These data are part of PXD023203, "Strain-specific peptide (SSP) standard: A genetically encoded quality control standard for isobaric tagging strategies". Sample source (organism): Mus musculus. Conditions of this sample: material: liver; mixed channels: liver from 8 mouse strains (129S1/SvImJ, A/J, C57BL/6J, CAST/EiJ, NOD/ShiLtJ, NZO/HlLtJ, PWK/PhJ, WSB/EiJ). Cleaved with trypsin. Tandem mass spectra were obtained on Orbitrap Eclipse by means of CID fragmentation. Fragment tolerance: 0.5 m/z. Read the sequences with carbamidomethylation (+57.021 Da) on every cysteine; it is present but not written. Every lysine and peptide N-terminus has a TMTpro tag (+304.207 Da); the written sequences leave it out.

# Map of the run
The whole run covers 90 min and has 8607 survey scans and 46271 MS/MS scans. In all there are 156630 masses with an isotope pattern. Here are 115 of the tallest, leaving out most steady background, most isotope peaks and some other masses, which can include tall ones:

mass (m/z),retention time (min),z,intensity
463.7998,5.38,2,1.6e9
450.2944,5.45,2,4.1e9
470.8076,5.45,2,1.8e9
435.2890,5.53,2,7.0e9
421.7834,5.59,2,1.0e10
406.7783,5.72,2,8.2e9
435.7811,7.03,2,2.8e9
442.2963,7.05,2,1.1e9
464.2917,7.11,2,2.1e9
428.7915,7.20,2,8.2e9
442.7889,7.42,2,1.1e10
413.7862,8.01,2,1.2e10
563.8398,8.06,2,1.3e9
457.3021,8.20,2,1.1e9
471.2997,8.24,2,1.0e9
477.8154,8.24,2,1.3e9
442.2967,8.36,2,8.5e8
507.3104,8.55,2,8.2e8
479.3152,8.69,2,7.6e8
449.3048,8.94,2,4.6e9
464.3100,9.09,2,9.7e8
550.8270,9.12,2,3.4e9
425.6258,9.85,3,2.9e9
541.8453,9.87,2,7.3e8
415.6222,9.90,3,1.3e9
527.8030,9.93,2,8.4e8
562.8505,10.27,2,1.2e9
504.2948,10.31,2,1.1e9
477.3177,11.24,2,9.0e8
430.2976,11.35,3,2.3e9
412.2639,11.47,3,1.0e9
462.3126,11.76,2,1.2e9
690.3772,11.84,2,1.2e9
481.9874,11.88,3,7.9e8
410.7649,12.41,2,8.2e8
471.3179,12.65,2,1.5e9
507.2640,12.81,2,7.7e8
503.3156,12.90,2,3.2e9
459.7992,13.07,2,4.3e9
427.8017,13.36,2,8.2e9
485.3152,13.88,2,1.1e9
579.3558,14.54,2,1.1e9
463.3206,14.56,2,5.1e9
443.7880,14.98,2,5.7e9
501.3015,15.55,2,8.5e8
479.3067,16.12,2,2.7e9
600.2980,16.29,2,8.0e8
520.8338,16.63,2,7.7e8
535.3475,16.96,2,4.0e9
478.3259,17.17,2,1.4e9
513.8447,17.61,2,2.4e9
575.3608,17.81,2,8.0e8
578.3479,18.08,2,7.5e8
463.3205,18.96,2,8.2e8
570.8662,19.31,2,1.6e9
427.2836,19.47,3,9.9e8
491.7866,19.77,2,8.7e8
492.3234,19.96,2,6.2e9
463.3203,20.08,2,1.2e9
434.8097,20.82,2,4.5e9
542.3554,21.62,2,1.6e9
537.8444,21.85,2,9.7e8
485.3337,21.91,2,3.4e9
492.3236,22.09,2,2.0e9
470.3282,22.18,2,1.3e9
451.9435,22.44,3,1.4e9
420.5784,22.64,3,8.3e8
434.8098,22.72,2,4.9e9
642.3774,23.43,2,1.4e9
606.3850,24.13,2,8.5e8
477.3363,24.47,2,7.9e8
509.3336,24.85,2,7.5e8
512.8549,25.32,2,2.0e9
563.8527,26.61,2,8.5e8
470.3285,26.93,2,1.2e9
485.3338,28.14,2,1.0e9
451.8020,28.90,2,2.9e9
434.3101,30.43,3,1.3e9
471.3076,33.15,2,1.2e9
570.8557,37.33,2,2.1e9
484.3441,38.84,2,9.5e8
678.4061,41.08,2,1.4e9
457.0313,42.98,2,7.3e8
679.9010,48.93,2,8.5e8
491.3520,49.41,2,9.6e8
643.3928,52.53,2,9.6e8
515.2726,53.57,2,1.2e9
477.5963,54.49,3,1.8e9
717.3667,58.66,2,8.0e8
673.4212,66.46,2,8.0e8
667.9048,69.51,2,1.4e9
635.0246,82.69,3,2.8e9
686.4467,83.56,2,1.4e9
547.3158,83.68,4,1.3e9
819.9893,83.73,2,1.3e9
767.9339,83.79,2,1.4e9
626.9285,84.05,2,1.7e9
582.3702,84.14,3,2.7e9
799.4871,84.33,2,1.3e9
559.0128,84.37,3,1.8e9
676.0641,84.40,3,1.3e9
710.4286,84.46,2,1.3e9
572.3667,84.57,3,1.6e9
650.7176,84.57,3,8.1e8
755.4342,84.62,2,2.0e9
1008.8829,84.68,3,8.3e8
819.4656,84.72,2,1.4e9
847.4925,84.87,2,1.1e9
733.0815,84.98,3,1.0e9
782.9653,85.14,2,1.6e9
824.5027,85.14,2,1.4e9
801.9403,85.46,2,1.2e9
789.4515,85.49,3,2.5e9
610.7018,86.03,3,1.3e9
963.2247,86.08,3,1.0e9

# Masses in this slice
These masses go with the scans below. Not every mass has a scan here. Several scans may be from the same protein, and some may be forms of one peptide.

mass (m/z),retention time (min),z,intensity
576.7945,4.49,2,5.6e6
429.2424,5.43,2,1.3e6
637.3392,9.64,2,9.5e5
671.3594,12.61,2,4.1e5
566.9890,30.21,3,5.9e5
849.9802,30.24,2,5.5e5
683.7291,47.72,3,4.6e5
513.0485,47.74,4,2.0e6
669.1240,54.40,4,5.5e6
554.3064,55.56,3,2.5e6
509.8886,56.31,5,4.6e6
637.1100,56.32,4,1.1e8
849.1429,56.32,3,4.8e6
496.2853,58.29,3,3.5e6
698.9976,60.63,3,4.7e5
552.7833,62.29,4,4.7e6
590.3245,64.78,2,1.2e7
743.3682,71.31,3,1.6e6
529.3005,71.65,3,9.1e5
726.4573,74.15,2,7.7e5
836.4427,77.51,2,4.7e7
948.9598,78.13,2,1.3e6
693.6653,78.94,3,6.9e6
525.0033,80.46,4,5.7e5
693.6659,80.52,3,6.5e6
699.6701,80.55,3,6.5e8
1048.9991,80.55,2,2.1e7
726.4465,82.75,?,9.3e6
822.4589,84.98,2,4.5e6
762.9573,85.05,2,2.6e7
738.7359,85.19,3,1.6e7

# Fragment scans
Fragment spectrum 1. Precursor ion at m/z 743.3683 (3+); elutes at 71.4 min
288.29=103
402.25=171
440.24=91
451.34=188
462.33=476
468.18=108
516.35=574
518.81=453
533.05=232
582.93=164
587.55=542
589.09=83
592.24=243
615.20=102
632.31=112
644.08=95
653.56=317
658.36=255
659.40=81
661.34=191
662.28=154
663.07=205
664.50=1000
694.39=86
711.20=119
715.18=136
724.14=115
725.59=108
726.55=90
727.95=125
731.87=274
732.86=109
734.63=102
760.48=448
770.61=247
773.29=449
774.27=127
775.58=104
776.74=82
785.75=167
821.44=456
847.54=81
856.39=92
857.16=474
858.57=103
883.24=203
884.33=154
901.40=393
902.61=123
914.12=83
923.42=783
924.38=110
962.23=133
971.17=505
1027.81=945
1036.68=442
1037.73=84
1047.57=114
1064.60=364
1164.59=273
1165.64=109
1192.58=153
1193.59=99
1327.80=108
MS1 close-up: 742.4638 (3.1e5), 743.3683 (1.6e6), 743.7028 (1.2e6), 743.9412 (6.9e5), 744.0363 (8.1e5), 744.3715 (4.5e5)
Annotated peaks: y2 288.29, y3 402.25, y4 516.35, y5 587.55, y6 658.36, y7 773.29, y8 901.40, y8^2 451.34, y9 1064.60, y9^2 533.05, y10 1192.58, y11^2 653.56, y13^2 770.61, b3 592.24, b5 760.48, b6 923.42, b6^2 462.33, b7 1036.68, b8 1164.59, b8^2 582.93, b9 1327.80, b9^2 664.50, b11^2 785.75, b12^2 821.44, b13^2 857.16, b14^2 914.12, b15^2 971.17, b16^2 1027.81, a4 661.34, y6 isotope 659.40, y7 isotope 774.27, b6 isotope 924.38, b7 isotope 1037.73, b8 isotope 1165.64, y10 isotope 1193.59
Call: DGDPAYLQYQDAANNLR [very high]
From: Protein disulfide-isomerase A4 (Pdia4, P08003)

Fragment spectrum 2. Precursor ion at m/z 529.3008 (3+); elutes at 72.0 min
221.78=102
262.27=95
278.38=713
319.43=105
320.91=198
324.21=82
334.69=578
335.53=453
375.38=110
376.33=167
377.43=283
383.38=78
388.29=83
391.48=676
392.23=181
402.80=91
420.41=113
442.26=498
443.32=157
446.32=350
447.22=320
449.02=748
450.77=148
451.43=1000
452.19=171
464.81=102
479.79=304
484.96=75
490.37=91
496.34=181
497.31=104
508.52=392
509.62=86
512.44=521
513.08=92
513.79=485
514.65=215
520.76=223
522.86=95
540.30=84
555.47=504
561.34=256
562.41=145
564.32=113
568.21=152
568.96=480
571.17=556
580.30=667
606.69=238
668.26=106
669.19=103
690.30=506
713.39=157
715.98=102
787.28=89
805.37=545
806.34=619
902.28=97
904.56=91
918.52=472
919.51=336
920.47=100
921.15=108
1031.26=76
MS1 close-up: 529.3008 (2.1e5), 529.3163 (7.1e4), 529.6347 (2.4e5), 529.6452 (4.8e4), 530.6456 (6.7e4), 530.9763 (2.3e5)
Annotated peaks: y2 262.27, y3 375.38, y4 446.32, y5 561.34, y6 690.30, y7 805.37, y8 918.52, b1 442.26, b1^2 221.78, b2 555.47, b2^2 278.38, b3^2 334.69, b4^2 391.48, b5^2 449.02, b6^2 513.79, b7^2 571.17, b8^2 606.69, y8-18^2 450.77, b1 isotope 443.32, y8 isotope 919.51
Call: HLLLDEDALSR [very high]
From: Peroxisomal ATPase PEX6 (Pex6, Q99LC9)

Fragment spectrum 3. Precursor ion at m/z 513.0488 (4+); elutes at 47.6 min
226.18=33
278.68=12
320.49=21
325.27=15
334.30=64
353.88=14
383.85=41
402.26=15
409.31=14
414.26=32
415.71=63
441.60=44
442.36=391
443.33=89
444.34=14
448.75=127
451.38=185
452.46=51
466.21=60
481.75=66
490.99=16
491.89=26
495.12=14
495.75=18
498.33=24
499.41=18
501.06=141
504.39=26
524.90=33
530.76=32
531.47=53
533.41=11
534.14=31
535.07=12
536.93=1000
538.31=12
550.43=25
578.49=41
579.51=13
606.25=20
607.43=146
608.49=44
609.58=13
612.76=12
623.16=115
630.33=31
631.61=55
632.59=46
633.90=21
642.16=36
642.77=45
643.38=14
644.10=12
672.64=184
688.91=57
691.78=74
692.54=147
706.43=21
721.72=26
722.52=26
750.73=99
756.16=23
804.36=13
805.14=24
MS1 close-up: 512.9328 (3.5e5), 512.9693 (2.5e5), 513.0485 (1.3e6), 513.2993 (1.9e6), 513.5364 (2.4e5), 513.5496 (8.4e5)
Annotated peaks: y1 451.38, y2 550.43, y3 607.43, y4 706.43, y8^2 578.49, y11^2 756.16, b1 442.36, b8^2 623.16, b9^2 672.64, b11^2 750.73, a1 414.26, b1 isotope 443.33, y1 isotope 452.46, y3 isotope 608.49
Call: HPQVQEAQVVGVK with a sodium ion in place of a proton (+21.982 Da); the site is not settled [high]
From: Medium-chain acyl-CoA ligase ACSF2, mitochondrial (Acsf2, Q8VCW8)

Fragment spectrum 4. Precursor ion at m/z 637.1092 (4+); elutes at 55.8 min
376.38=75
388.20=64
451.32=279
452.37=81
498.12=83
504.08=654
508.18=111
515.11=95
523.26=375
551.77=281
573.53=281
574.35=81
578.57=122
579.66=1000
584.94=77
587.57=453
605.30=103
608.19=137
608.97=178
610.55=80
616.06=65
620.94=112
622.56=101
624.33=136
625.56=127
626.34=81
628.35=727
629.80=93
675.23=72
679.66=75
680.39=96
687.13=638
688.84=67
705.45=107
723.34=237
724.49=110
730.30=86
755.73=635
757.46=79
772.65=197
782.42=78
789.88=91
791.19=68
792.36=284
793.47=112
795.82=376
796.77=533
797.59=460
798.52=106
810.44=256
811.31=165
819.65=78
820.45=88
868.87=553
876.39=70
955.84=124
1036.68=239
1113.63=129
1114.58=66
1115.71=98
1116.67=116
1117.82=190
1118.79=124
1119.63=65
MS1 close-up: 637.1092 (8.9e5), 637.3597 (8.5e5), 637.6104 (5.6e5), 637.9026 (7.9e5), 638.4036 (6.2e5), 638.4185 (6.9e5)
Annotated peaks: y1 451.32, y2 508.18, y5 793.47, y10^2 687.13, y11^2 755.73, y11^3 504.08, y13^2 868.87, y13^3 579.66, y16^3 675.23, b1 376.38, b2 523.26, b4 723.34, b5 810.44, b7 1036.68, b8^2 587.57, y3-17 605.30, b4-18 705.45, a5 782.42, b12^2 or y12^2 820.45, y1 isotope 452.37, b4 isotope 724.49, b5 isotope 811.31
Call: AFLSSPEHVNRPINGNGK [very high]
From: Glutathione S-transferase P 1 (Gstp1, P19157) (or a close relative)

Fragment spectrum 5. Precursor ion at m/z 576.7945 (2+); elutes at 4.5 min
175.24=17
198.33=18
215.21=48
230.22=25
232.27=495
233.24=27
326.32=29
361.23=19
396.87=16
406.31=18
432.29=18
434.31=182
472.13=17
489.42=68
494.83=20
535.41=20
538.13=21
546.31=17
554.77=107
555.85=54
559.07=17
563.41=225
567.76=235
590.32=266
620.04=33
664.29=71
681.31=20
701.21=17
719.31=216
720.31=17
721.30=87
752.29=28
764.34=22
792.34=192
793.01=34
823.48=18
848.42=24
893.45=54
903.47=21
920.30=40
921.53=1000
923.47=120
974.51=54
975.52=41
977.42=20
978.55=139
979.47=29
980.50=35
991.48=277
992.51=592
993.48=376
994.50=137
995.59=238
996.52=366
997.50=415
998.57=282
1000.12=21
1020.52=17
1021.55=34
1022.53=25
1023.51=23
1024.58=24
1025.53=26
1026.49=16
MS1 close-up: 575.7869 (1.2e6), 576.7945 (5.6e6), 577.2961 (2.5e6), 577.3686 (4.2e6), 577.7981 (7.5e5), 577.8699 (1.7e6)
Annotated peaks: y2 232.27, y3 361.23, y5 489.42, y6 590.32, y7 719.31, b1 434.31, b2 563.41, b3 664.29, b4 721.30, b5 792.34, b6 921.53, b7 978.55, y2-17 215.21, b6-18 903.47, a2 535.41, a6 893.45, precursor-18^2 567.76, y7 isotope 720.31, b7 isotope 979.47
Call: EETGAEGR [very high]
From: Acetyl-coenzyme A synthetase, cytoplasmic (Acss2, Q9QXG4)

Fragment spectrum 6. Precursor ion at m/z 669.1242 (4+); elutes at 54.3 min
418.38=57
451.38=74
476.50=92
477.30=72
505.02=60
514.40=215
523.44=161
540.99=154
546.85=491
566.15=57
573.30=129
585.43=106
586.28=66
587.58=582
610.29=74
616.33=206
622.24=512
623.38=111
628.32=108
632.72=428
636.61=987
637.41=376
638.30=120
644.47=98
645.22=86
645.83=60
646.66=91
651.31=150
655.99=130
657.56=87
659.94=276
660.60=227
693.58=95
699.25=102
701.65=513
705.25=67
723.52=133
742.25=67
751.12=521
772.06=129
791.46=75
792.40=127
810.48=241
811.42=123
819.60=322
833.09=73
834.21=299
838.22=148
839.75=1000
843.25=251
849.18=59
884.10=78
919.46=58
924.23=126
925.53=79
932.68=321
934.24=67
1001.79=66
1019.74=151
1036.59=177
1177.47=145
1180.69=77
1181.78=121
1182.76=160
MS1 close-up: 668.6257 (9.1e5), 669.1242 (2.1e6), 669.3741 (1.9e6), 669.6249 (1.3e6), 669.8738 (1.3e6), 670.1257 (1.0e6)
Relative to scan 4, this peptide measures about 128.06 Da heavier. Shared peaks include scan 4's b2, b4, b5, b7 and b8^2. Shifted by that mass, divided by the ion's charge: scan 4's y10^2 to 751.12 (y11^2 here), y11^2 to 819.60 (y12^2 here), y11^3 to 546.85 (y12^3 here), y13^2 to 932.68 (y14^2 here), y13^3 to 622.24 (y14^3 here).
Annotated peaks: y9^2 644.47, y10^2 701.65, y11^2 751.12, y12^2 819.60, y12^3 546.85, y13^2 884.10, y14^2 932.68, y14^3 622.24, y15^3 651.31, b2 523.44, b4 723.52, b5 810.48, b7 1036.59, b8^2 587.58, b11^2 772.06, b13^3 585.43, b14^2 934.24, b17^3 699.25, y3 or b3 636.61, y16^2 or b16^2 1019.74, b5 isotope 811.42
Call: AFLSSPEHVNRPINGNGKQ [very high]
From: Glutathione S-transferase P 1 (Gstp1, P19157) (or a close relative)

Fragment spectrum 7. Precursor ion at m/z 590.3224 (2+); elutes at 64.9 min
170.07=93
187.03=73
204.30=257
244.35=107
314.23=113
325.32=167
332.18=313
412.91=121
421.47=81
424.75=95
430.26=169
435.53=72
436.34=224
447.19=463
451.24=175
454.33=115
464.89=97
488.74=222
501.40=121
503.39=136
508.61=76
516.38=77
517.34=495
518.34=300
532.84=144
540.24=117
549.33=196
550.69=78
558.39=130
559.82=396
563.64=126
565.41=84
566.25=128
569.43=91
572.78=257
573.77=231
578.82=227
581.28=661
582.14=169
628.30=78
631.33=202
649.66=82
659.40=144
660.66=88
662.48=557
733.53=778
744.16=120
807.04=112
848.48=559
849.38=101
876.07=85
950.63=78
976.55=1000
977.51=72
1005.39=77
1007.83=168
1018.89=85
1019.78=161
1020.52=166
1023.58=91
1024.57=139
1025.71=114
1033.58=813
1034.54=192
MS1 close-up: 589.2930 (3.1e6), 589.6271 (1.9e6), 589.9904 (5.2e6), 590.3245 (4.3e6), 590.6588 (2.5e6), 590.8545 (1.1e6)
Annotated peaks: y3 332.18, y4 447.19, y6 631.33, b1 436.34, b2 549.33, b3 662.48, b4 733.53, b5 848.48, b6 976.55, b7 1033.58, y2-17 187.03, y3-18 314.23, precursor-18^2 581.28, b5 isotope 849.38, b6 isotope 977.51, b7 isotope 1034.54
Call: MLLADQGQ [very high]
From: Glutathione S-transferase P 1 (Gstp1, P19157) (or a close relative)

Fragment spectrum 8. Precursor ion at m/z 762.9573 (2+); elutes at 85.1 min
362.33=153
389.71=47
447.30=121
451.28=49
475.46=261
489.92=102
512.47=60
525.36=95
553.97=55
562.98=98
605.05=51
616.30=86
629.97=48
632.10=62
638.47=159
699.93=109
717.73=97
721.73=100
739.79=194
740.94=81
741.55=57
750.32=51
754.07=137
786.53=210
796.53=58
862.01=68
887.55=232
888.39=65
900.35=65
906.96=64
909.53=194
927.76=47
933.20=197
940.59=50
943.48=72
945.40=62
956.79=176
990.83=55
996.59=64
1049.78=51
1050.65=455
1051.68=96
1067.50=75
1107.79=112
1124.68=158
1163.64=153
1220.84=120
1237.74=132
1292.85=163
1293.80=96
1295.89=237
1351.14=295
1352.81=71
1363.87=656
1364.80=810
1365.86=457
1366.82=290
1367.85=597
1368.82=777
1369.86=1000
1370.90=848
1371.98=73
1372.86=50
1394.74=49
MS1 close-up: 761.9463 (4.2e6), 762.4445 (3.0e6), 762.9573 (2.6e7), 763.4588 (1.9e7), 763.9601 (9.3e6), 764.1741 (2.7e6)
Annotated peaks: y6 616.30, y8 786.53, y9 887.55, y10 1050.65, y11 1163.64, b1 362.33, b2 475.46, b3 638.47, b5 796.53, b6 909.53, b7 996.59, b9 1124.68, b10 1237.74, y5-17 512.47, b8-18 1049.78, a2 447.30, precursor-18^2 754.07, y9 isotope 888.39, y10 isotope 1051.68
Call: GIYTGLSAGLLR [very high]
From: Mitochondrial 2-oxoglutarate/malate carrier protein (Slc25a11, Q9CR62)

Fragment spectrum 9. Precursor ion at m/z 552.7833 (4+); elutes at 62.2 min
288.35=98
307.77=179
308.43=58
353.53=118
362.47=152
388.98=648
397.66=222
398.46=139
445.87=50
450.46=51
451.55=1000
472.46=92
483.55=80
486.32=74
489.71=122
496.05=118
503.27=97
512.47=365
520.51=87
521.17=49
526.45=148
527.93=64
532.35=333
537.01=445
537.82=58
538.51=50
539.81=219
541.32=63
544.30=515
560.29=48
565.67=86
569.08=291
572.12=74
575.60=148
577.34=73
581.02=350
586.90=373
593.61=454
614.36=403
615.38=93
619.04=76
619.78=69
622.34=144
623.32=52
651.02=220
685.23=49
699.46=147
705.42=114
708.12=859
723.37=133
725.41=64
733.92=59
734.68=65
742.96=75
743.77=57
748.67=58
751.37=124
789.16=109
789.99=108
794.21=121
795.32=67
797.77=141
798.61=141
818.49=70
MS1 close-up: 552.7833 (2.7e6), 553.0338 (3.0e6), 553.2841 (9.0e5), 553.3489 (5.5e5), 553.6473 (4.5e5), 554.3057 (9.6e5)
Annotated peaks: y1 451.55, y2 614.36, y2^2 307.77, y6^2 537.01, y7^2 593.61, y8^2 651.02, y9^2 708.12, b3 622.34, b4 723.37, b7^2 512.47, b8^2 569.08, b11^2 733.92, b12^2 797.77, b4-18 705.42, b7-18^2 503.27, y11^2 or b5 794.21, y2 isotope 615.38, b3 isotope 623.32
Call: MDATANDITNDQYK [very high]
From: Protein disulfide-isomerase A4 (Pdia4, P08003)

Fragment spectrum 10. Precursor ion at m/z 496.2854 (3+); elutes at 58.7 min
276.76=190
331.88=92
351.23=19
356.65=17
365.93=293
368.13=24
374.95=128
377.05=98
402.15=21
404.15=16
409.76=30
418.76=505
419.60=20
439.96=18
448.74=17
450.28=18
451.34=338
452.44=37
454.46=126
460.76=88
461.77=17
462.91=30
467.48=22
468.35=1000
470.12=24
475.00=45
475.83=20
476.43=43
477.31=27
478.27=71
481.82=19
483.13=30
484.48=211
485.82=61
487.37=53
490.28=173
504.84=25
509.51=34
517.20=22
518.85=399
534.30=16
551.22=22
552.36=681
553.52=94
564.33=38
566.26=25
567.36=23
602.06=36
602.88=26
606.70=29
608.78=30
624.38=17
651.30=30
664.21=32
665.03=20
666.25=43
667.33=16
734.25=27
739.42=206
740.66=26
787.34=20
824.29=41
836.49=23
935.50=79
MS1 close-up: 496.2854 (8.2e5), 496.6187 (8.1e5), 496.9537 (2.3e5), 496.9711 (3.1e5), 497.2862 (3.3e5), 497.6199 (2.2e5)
Annotated peaks: y1 451.34, y2 552.36, y2^2 276.76, y4^2 374.95, b4 739.42, b5 836.49, b5^2 418.76, b6 935.50, b6^2 468.35, y4-18^2 365.93, y2 isotope 553.52
Call: FGDDPVTK [very high]
From: Acetyl-coenzyme A synthetase, cytoplasmic (Acss2, Q9QXG4)

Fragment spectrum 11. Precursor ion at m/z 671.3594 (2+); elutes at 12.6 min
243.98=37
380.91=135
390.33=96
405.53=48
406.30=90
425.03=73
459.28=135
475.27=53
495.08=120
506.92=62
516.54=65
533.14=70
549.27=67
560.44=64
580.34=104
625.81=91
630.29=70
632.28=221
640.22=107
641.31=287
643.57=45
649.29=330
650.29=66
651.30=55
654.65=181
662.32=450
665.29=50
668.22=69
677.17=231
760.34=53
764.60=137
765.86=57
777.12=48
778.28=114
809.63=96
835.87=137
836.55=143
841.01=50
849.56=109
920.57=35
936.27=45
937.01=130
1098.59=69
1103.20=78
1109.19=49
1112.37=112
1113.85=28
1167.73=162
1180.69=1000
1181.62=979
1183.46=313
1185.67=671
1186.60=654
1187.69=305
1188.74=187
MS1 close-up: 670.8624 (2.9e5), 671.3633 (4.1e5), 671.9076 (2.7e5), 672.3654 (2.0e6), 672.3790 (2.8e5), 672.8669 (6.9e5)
Annotated peaks: y6 665.29, y7 764.60, b1 406.30, b6 849.56, b7 920.57, b9 1167.73, y4-18 475.27, b3-18 560.44, precursor-18^2 662.32
Call: TTAVTAACSR [very high]
From: Peroxisomal ATPase PEX6 (Pex6, Q99LC9)

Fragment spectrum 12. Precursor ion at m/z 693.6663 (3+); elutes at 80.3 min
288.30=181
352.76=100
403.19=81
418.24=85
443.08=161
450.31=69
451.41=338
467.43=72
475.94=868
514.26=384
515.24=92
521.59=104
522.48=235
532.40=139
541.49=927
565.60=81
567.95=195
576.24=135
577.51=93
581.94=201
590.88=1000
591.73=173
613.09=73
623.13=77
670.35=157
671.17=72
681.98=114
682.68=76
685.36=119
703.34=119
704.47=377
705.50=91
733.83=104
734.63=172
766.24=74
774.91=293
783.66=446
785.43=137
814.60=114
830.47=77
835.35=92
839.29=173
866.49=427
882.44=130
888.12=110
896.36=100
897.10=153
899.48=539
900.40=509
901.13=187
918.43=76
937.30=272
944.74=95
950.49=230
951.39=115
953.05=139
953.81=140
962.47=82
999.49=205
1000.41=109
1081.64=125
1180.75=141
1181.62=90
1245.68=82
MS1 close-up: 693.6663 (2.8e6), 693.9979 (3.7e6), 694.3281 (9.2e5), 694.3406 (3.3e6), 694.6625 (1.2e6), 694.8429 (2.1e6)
Annotated peaks: y2 288.30, y3 403.19, y4 514.26, y6 670.35, y7 785.43, y8 899.48, y8^2 450.31, y10^2 565.60, y11^2 623.13, b3 576.24, b4 704.47, b5 835.35, b6 950.49, b6^2 475.94, b7 1081.64, b7^2 541.49, b8 1180.75, b8^2 590.88, b11^2 733.83, b12^2 783.66, b14^2 896.36, b15^2 953.05, y8-17 882.44, y15-18^2 814.60, b8-18^2 581.94, y4 isotope 515.24, y6 isotope 671.17, b6 isotope 951.39, b8 isotope 1181.62
Call: EAAQMDMVNDGVE(-18.01)DLR [moderate]; else EAAQMDMVNDGVED(-18.01)LR [very low]
From: Glutathione S-transferase P 1 (Gstp1, P19157)

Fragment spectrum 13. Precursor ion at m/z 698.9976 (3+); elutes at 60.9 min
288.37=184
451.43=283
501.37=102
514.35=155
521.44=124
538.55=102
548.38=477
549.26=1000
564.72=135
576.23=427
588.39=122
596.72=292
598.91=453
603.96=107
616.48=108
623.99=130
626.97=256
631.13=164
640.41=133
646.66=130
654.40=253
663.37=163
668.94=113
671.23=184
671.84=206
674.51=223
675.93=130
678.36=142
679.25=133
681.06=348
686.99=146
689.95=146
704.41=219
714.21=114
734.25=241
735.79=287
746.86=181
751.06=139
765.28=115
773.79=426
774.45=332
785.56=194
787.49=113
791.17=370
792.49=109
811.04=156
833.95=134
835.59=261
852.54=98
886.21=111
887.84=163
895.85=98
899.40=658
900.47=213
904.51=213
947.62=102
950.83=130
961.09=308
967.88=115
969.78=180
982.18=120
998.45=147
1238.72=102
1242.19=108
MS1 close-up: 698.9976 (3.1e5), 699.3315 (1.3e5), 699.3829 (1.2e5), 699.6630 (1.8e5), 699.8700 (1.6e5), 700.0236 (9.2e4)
Annotated peaks: y2 288.37, y4 514.35, y7 785.56, y8 899.40, y9 998.45, y11^2 631.13, b3 576.23, b4 704.41, b5 835.59, b8^2 598.91, b12^2 791.17, b14^2 904.51, b15^2 961.09, a3 548.38, y8 isotope 900.47
Call: EAAQMDM(+15.99)VNDGVED(-18.01)LR [low]; else EAAQMDM(+15.99)VNDGVE(-18.01)DLR [very low]; else EAAQMDM(+15.99)VND(-18.01)GVEDLR [very low]
From: Glutathione S-transferase P 1 (Gstp1, P19157)

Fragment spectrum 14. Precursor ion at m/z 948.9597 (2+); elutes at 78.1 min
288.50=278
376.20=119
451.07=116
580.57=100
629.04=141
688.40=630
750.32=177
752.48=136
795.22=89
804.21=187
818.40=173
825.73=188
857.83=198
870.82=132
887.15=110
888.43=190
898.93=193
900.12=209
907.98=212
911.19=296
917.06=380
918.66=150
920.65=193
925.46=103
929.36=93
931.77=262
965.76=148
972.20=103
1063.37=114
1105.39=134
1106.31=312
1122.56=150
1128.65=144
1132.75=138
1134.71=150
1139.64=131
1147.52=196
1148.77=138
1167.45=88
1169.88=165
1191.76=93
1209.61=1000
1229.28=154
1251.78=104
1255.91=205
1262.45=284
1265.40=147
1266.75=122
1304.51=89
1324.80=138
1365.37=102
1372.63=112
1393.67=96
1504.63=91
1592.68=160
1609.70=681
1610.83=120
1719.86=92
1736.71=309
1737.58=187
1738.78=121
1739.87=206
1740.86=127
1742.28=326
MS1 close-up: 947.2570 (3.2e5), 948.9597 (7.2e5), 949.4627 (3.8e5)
Annotated peaks: y6 688.40, y8 917.06, y10 1147.52, y11 1262.45, y12 1393.67, b1 376.20, b4 750.32, b8 1209.61, b9 1266.75, b12 1609.70, y13-17 1504.63, b12-17 1592.68, b12 isotope 1610.83
Call: AQMDMVNDGVEDLR [very high]
From: Glutathione S-transferase P 1 (Gstp1, P19157)

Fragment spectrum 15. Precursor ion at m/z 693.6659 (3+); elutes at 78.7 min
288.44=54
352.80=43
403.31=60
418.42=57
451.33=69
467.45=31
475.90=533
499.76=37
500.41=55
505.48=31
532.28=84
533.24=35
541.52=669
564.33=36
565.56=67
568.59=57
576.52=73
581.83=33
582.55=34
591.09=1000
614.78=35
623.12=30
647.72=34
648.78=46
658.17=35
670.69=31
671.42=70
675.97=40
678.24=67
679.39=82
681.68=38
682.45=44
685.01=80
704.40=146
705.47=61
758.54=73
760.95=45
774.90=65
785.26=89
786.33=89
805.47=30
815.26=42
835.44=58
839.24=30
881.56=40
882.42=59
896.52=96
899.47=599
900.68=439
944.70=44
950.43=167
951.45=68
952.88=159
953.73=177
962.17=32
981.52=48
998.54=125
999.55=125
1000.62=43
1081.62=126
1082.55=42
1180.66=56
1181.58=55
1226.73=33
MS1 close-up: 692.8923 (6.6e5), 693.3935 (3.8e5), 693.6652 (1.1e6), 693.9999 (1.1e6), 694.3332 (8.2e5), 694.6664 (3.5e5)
Annotated peaks: y3 403.31, y4 532.28, y7 785.26, y8 899.47, y9 998.54, y9^2 499.76, b4 704.40, b5 835.44, b6 950.43, b6^2 475.90, b7 1081.62, b7^2 541.52, b8 1180.66, b8^2 591.09, b14^2 896.52, b15^2 952.88, y8-17 882.42, y9-17 981.52, y12-18^2 679.39, b8-18^2 581.83, y4 isotope 533.24, b4 isotope 705.47, b6 isotope 951.45, b7 isotope 1082.55
Call: EAAQMDMVND(-18.01)GVEDLR [moderate]; else EAAQMDMVNDGVE(-18.01)DLR [very low]
From: Glutathione S-transferase P 1 (Gstp1, P19157), if the peptide is right

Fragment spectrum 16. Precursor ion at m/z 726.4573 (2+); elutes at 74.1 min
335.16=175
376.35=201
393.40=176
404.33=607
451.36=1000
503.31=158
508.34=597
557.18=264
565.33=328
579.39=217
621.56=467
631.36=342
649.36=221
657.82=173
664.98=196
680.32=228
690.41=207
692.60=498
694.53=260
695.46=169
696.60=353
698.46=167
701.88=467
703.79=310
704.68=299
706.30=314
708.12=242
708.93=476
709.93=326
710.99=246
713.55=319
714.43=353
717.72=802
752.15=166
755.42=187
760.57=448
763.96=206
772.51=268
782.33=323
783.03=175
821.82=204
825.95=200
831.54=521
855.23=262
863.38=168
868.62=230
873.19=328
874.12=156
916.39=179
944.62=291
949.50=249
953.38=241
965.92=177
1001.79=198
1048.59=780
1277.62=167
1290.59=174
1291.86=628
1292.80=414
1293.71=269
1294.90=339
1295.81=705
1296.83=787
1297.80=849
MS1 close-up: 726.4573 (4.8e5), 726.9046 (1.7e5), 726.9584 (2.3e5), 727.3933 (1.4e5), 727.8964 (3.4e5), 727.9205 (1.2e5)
Annotated peaks: y1 451.36, y2 508.34, y3 621.56, y4 692.60, y6 949.50, y7 1048.59, b1 404.33, b2 503.31, b3 631.36, b4 760.57, b5 831.54, b6 944.62, b7 1001.79, a1 376.35, precursor-18^2 717.72
Call: VVQEALGK [very high]
From: Solute carrier organic anion transporter family member 2B1 (Slco2b1, Q8BXB6)

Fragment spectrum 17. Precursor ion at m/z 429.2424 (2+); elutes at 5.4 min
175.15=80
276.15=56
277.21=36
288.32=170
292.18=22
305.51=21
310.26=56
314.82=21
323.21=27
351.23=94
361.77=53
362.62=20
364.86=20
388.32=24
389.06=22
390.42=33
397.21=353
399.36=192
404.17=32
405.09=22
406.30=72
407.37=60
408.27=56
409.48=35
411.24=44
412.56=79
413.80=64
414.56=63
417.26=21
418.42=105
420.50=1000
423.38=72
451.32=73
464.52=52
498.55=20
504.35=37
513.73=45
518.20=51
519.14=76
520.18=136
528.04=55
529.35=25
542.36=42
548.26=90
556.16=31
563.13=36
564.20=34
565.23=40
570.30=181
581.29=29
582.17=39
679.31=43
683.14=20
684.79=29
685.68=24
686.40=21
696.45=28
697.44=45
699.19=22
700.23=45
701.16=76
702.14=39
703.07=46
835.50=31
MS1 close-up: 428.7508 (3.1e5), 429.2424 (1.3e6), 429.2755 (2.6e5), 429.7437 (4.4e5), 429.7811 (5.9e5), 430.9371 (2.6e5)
Annotated peaks: no assignments
Call: unknown

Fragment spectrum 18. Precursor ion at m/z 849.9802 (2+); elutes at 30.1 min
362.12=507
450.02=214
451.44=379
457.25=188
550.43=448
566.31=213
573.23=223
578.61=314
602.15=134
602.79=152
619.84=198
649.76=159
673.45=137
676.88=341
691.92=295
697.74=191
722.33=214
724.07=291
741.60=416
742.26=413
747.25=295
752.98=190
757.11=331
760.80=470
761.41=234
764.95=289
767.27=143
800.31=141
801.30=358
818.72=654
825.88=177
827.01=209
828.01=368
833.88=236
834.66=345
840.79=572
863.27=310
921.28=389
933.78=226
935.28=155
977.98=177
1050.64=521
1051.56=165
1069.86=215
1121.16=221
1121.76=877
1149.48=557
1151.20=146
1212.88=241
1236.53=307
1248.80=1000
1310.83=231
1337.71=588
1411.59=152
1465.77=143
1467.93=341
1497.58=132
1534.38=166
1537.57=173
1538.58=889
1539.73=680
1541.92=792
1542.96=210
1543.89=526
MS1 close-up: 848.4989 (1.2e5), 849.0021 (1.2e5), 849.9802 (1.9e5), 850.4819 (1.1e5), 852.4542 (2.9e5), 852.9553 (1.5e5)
Annotated peaks: y1 451.44, y3 649.76, y8 1121.76, y9 1236.53, y10 1337.71, b1 362.12, b3 578.61, b5 722.33, b8 1050.64, b9 1149.48, b10 1248.80, y2 or a3 550.43, precursor-18^2 840.79, b8 isotope 1051.56
Call: GTDSGAQEVVK [very high]
From: Brefeldin A-inhibited guanine nucleotide-exchange protein 2 (Arfgef2, A2A5R2)

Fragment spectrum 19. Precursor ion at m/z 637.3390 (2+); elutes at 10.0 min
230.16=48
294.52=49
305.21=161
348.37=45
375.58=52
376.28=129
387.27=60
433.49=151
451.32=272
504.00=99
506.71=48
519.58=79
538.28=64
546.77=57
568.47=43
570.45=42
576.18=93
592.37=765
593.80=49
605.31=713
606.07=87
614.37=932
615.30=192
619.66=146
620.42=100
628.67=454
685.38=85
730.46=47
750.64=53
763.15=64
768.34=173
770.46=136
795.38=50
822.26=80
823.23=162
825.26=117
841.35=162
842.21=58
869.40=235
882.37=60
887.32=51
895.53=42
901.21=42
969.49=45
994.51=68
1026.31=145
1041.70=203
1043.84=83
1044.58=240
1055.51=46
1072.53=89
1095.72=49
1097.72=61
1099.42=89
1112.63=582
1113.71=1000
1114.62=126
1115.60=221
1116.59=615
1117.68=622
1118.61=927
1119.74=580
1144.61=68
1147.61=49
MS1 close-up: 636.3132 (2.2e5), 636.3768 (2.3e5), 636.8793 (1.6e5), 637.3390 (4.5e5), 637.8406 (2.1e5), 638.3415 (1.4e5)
Annotated peaks: y6 770.46, y7 841.35, b3 605.31, b4 768.34, b5 869.40, b7 1099.42, precursor-18^2 628.67, y7 isotope 842.21
Call: QATYTT(+27.99)TR [low]; else QATYTTT(+27.99)R [low]
From: Mitochondrial 2-oxoglutarate/malate carrier protein (Slc25a11, Q9CR62)

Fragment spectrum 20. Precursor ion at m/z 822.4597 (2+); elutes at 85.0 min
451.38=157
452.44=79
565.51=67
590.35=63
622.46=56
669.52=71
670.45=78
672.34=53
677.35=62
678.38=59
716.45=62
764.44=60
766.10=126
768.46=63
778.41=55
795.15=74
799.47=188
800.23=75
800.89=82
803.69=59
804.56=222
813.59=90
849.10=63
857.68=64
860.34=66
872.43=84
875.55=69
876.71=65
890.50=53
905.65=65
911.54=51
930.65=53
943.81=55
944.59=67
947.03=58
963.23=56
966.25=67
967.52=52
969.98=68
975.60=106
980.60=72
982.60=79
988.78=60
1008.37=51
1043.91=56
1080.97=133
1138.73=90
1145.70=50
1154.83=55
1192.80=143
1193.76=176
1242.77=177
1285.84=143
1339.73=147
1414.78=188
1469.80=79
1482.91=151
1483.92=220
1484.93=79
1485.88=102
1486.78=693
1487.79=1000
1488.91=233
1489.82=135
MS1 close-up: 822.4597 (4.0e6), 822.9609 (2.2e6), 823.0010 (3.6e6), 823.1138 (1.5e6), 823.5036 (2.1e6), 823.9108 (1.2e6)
Annotated peaks: y5 669.52, y6 768.46, y8 982.60, y9 1145.70, y10 1242.77, b6 975.60, b7 1138.73, b8 1285.84, b10 1469.80, precursor-18^2 813.59
Call: PPYTIVYFPSR [high]
From: a variant or close relative of Glutathione S-transferase P 1 (Gstp1, P19157)

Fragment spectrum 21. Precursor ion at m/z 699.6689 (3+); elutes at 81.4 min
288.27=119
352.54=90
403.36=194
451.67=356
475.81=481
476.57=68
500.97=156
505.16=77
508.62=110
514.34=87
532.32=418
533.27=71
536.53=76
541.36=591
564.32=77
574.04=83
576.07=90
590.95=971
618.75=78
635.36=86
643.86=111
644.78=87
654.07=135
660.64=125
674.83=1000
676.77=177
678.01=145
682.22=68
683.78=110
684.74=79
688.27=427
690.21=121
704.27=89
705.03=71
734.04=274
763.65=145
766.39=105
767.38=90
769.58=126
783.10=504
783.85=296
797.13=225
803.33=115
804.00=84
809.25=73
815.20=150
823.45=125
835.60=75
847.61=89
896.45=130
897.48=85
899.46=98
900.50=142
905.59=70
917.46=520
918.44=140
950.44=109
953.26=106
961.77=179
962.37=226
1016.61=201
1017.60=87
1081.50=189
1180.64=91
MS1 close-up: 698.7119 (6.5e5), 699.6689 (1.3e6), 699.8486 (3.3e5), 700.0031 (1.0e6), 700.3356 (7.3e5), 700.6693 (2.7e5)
Relative to scan 14, the neutral mass is about 200.08 Da heavier. Shared peaks include that scan's y6 and y8. Moved by the same mass: scan 14's b4 to 950.44 (b6 here).
Annotated peaks: y2 288.27, y3 403.36, y4 532.32, y6 688.27, y7 803.33, y8 917.46, y9 1016.61, y14^2 797.13, b2 505.16, b4 704.27, b5 835.60, b6 950.44, b6^2 475.81, b7 1081.50, b7^2 541.36, b8 1180.64, b8^2 590.95, b11^2 734.04, b12^2 783.10, b14^2 905.59, b15^2 962.37, y4-18 514.34, b14-18^2 896.45, y4 isotope 533.27, y8 isotope 918.44, y9 isotope 1017.60
Call: EAAQMDMVNDGVEDLR [very high]
From: Glutathione S-transferase P 1 (Gstp1, P19157)

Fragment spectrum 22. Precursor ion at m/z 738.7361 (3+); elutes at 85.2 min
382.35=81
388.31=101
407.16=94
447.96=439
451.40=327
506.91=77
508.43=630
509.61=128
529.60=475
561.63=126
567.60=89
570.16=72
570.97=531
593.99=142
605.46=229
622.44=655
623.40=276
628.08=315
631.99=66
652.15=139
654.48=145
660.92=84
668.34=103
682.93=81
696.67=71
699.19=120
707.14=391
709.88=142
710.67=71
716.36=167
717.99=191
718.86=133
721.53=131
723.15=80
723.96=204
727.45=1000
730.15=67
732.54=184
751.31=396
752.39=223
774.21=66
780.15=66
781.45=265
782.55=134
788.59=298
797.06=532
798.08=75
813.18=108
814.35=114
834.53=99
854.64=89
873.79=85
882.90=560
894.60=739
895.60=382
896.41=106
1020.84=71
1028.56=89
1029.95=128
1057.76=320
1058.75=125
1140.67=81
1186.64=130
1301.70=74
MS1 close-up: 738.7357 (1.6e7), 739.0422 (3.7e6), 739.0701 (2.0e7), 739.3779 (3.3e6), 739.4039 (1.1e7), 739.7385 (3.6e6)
Annotated peaks: y1 451.40, y2 508.43, y3 622.44, y4 751.31, y6 1028.56, y8^2 660.92, y10^2 774.21, b3 668.34, b4 781.45, b5 894.60, b5^2 447.96, b6 1057.76, b6^2 529.60, b7 1186.64, b7^2 593.99, b9^2 732.54, b10^2 797.06, b12^2 882.90, y2 isotope 509.61, y3 isotope 623.40, y4 isotope 752.39, b4 isotope 782.55, b5 isotope 895.60, b6 isotope 1058.75
Call: YVTLIYT(+27.99)NYENGK [high]
From: Glutathione S-transferase P 1 (Gstp1, P19157)

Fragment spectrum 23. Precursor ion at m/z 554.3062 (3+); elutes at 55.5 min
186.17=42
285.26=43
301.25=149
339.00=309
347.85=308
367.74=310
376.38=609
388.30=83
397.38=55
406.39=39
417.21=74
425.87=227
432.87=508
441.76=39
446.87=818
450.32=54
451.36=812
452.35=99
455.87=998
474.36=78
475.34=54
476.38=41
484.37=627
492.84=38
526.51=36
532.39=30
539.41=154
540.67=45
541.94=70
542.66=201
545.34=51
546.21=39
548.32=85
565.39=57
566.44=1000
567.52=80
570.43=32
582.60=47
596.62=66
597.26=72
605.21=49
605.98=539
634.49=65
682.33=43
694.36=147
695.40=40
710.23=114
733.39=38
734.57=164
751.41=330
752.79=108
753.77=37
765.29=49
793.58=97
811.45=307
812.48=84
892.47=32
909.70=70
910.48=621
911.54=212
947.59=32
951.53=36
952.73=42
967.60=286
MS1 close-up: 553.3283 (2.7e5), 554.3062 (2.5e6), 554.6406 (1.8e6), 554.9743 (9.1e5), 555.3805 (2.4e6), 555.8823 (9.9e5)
Annotated peaks: y1 451.36, y2 566.44, y3 694.36, y3^2 347.85, y4 751.41, y4^2 376.38, y5^2 425.87, y6 951.53, b4 811.45, b5 910.48, b5^2 455.87, b6 967.60, b6^2 484.37, b8^2 605.98, y4-18 733.39, b5-18 892.47, b5-18^2 446.87, b7-18^2 539.41, a3 682.33, y1 isotope 452.35, y2 isotope 567.52, y3 isotope 695.40, b4 isotope 812.48, b5 isotope 911.54
Call: T(+27.99)FETVGQDK [moderate]; else TFET(+27.99)VGQDK [very low]
From: Medium-chain acyl-CoA ligase ACSF2, mitochondrial (Acsf2, Q8VCW8)

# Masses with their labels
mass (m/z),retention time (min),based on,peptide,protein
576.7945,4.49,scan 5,EETGAEGR,Acss2
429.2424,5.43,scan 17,no label,-
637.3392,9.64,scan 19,QATYTT(+27.99)TR (site uncertain),Slc25a11
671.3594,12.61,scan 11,TTAVTAACSR,Pex6
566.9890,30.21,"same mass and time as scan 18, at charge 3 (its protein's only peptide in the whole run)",GTDSGAQEVVK,Arfgef2 (rests on one peptide)
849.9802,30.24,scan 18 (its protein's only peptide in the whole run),GTDSGAQEVVK,Arfgef2 (rests on one peptide)
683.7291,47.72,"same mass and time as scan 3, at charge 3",HPQVQEAQVVGVK + a sodium ion in place of a proton (+21.982 Da) (site open),Acsf2
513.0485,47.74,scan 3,HPQVQEAQVVGVK + a sodium ion in place of a proton (+21.982 Da) (site open),Acsf2
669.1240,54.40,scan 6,AFLSSPEHVNRPINGNGKQ,Gstp1 (or a close relative)
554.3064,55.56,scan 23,T(+27.99)FETVGQDK (site uncertain),Acsf2
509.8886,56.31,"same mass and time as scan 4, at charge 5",AFLSSPEHVNRPINGNGK,Gstp1 (or a close relative)
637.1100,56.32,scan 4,AFLSSPEHVNRPINGNGK,Gstp1 (or a close relative)
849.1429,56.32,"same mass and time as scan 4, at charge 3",AFLSSPEHVNRPINGNGK,Gstp1 (or a close relative)
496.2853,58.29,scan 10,FGDDPVTK,Acss2
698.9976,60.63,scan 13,EAAQMDM(+15.99)VNDGVED(-18.01)LR (site uncertain),Gstp1
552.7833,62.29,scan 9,MDATANDITNDQYK,Pdia4
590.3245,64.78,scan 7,MLLADQGQ,Gstp1 (or a close relative)
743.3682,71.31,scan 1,DGDPAYLQYQDAANNLR,Pdia4
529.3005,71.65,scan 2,HLLLDEDALSR,Pex6
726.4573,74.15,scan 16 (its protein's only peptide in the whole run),VVQEALGK,Slco2b1 (rests on one peptide)
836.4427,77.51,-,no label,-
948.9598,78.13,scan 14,AQMDMVNDGVEDLR,Gstp1
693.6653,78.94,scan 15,EAAQMDMVND(-18.01)GVEDLR (uncertain),"Gstp1, if the peptide is right"
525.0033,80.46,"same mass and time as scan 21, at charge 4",EAAQMDMVNDGVEDLR,Gstp1
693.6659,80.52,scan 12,EAAQMDMVNDGVE(-18.01)DLR (site uncertain),Gstp1
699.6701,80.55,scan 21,EAAQMDMVNDGVEDLR,Gstp1
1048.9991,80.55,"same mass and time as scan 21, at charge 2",EAAQMDMVNDGVEDLR,Gstp1
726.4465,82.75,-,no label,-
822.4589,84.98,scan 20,PPYTIVYFPSR,a variant or close relative of Gstp1
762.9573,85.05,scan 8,GIYTGLSAGLLR,Slc25a11
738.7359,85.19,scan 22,YVTLIYT(+27.99)NYENGK,Gstp1

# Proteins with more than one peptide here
- Scans 1 and 9: 2 peptides of Protein disulfide-isomerase A4 (Pdia4, P08003). These scans cover residues 308-324 and 576-589 of its 638 residues.
- Scans 2 and 11: 2 peptides of Peroxisomal ATPase PEX6 (Pex6, Q99LC9). These scans cover residues 478-487 and 554-564 of its 981 residues.
- Scans 3 and 23: 2 peptides of Medium-chain acyl-CoA ligase ACSF2, mitochondrial (Acsf2, Q8VCW8). These scans cover residues 479-487 and 532-544 of its 615 residues.
- Scans 4, 6, 7, 12, 13, 14, 20, 21 and 22: 7 peptides of Glutathione S-transferase P 1 (Gstp1, P19157) or of its close relatives. Scan 15 may belong here too.
- Scans 5 and 10: 2 peptides of Acetyl-coenzyme A synthetase, cytoplasmic (Acss2, Q9QXG4). These scans cover residues 18-25 and 419-426 of its 701 residues.
- Scans 8 and 19: 2 peptides of Mitochondrial 2-oxoglutarate/malate carrier protein (Slc25a11, Q9CR62). These scans cover residues 79-98 of its 314 residues.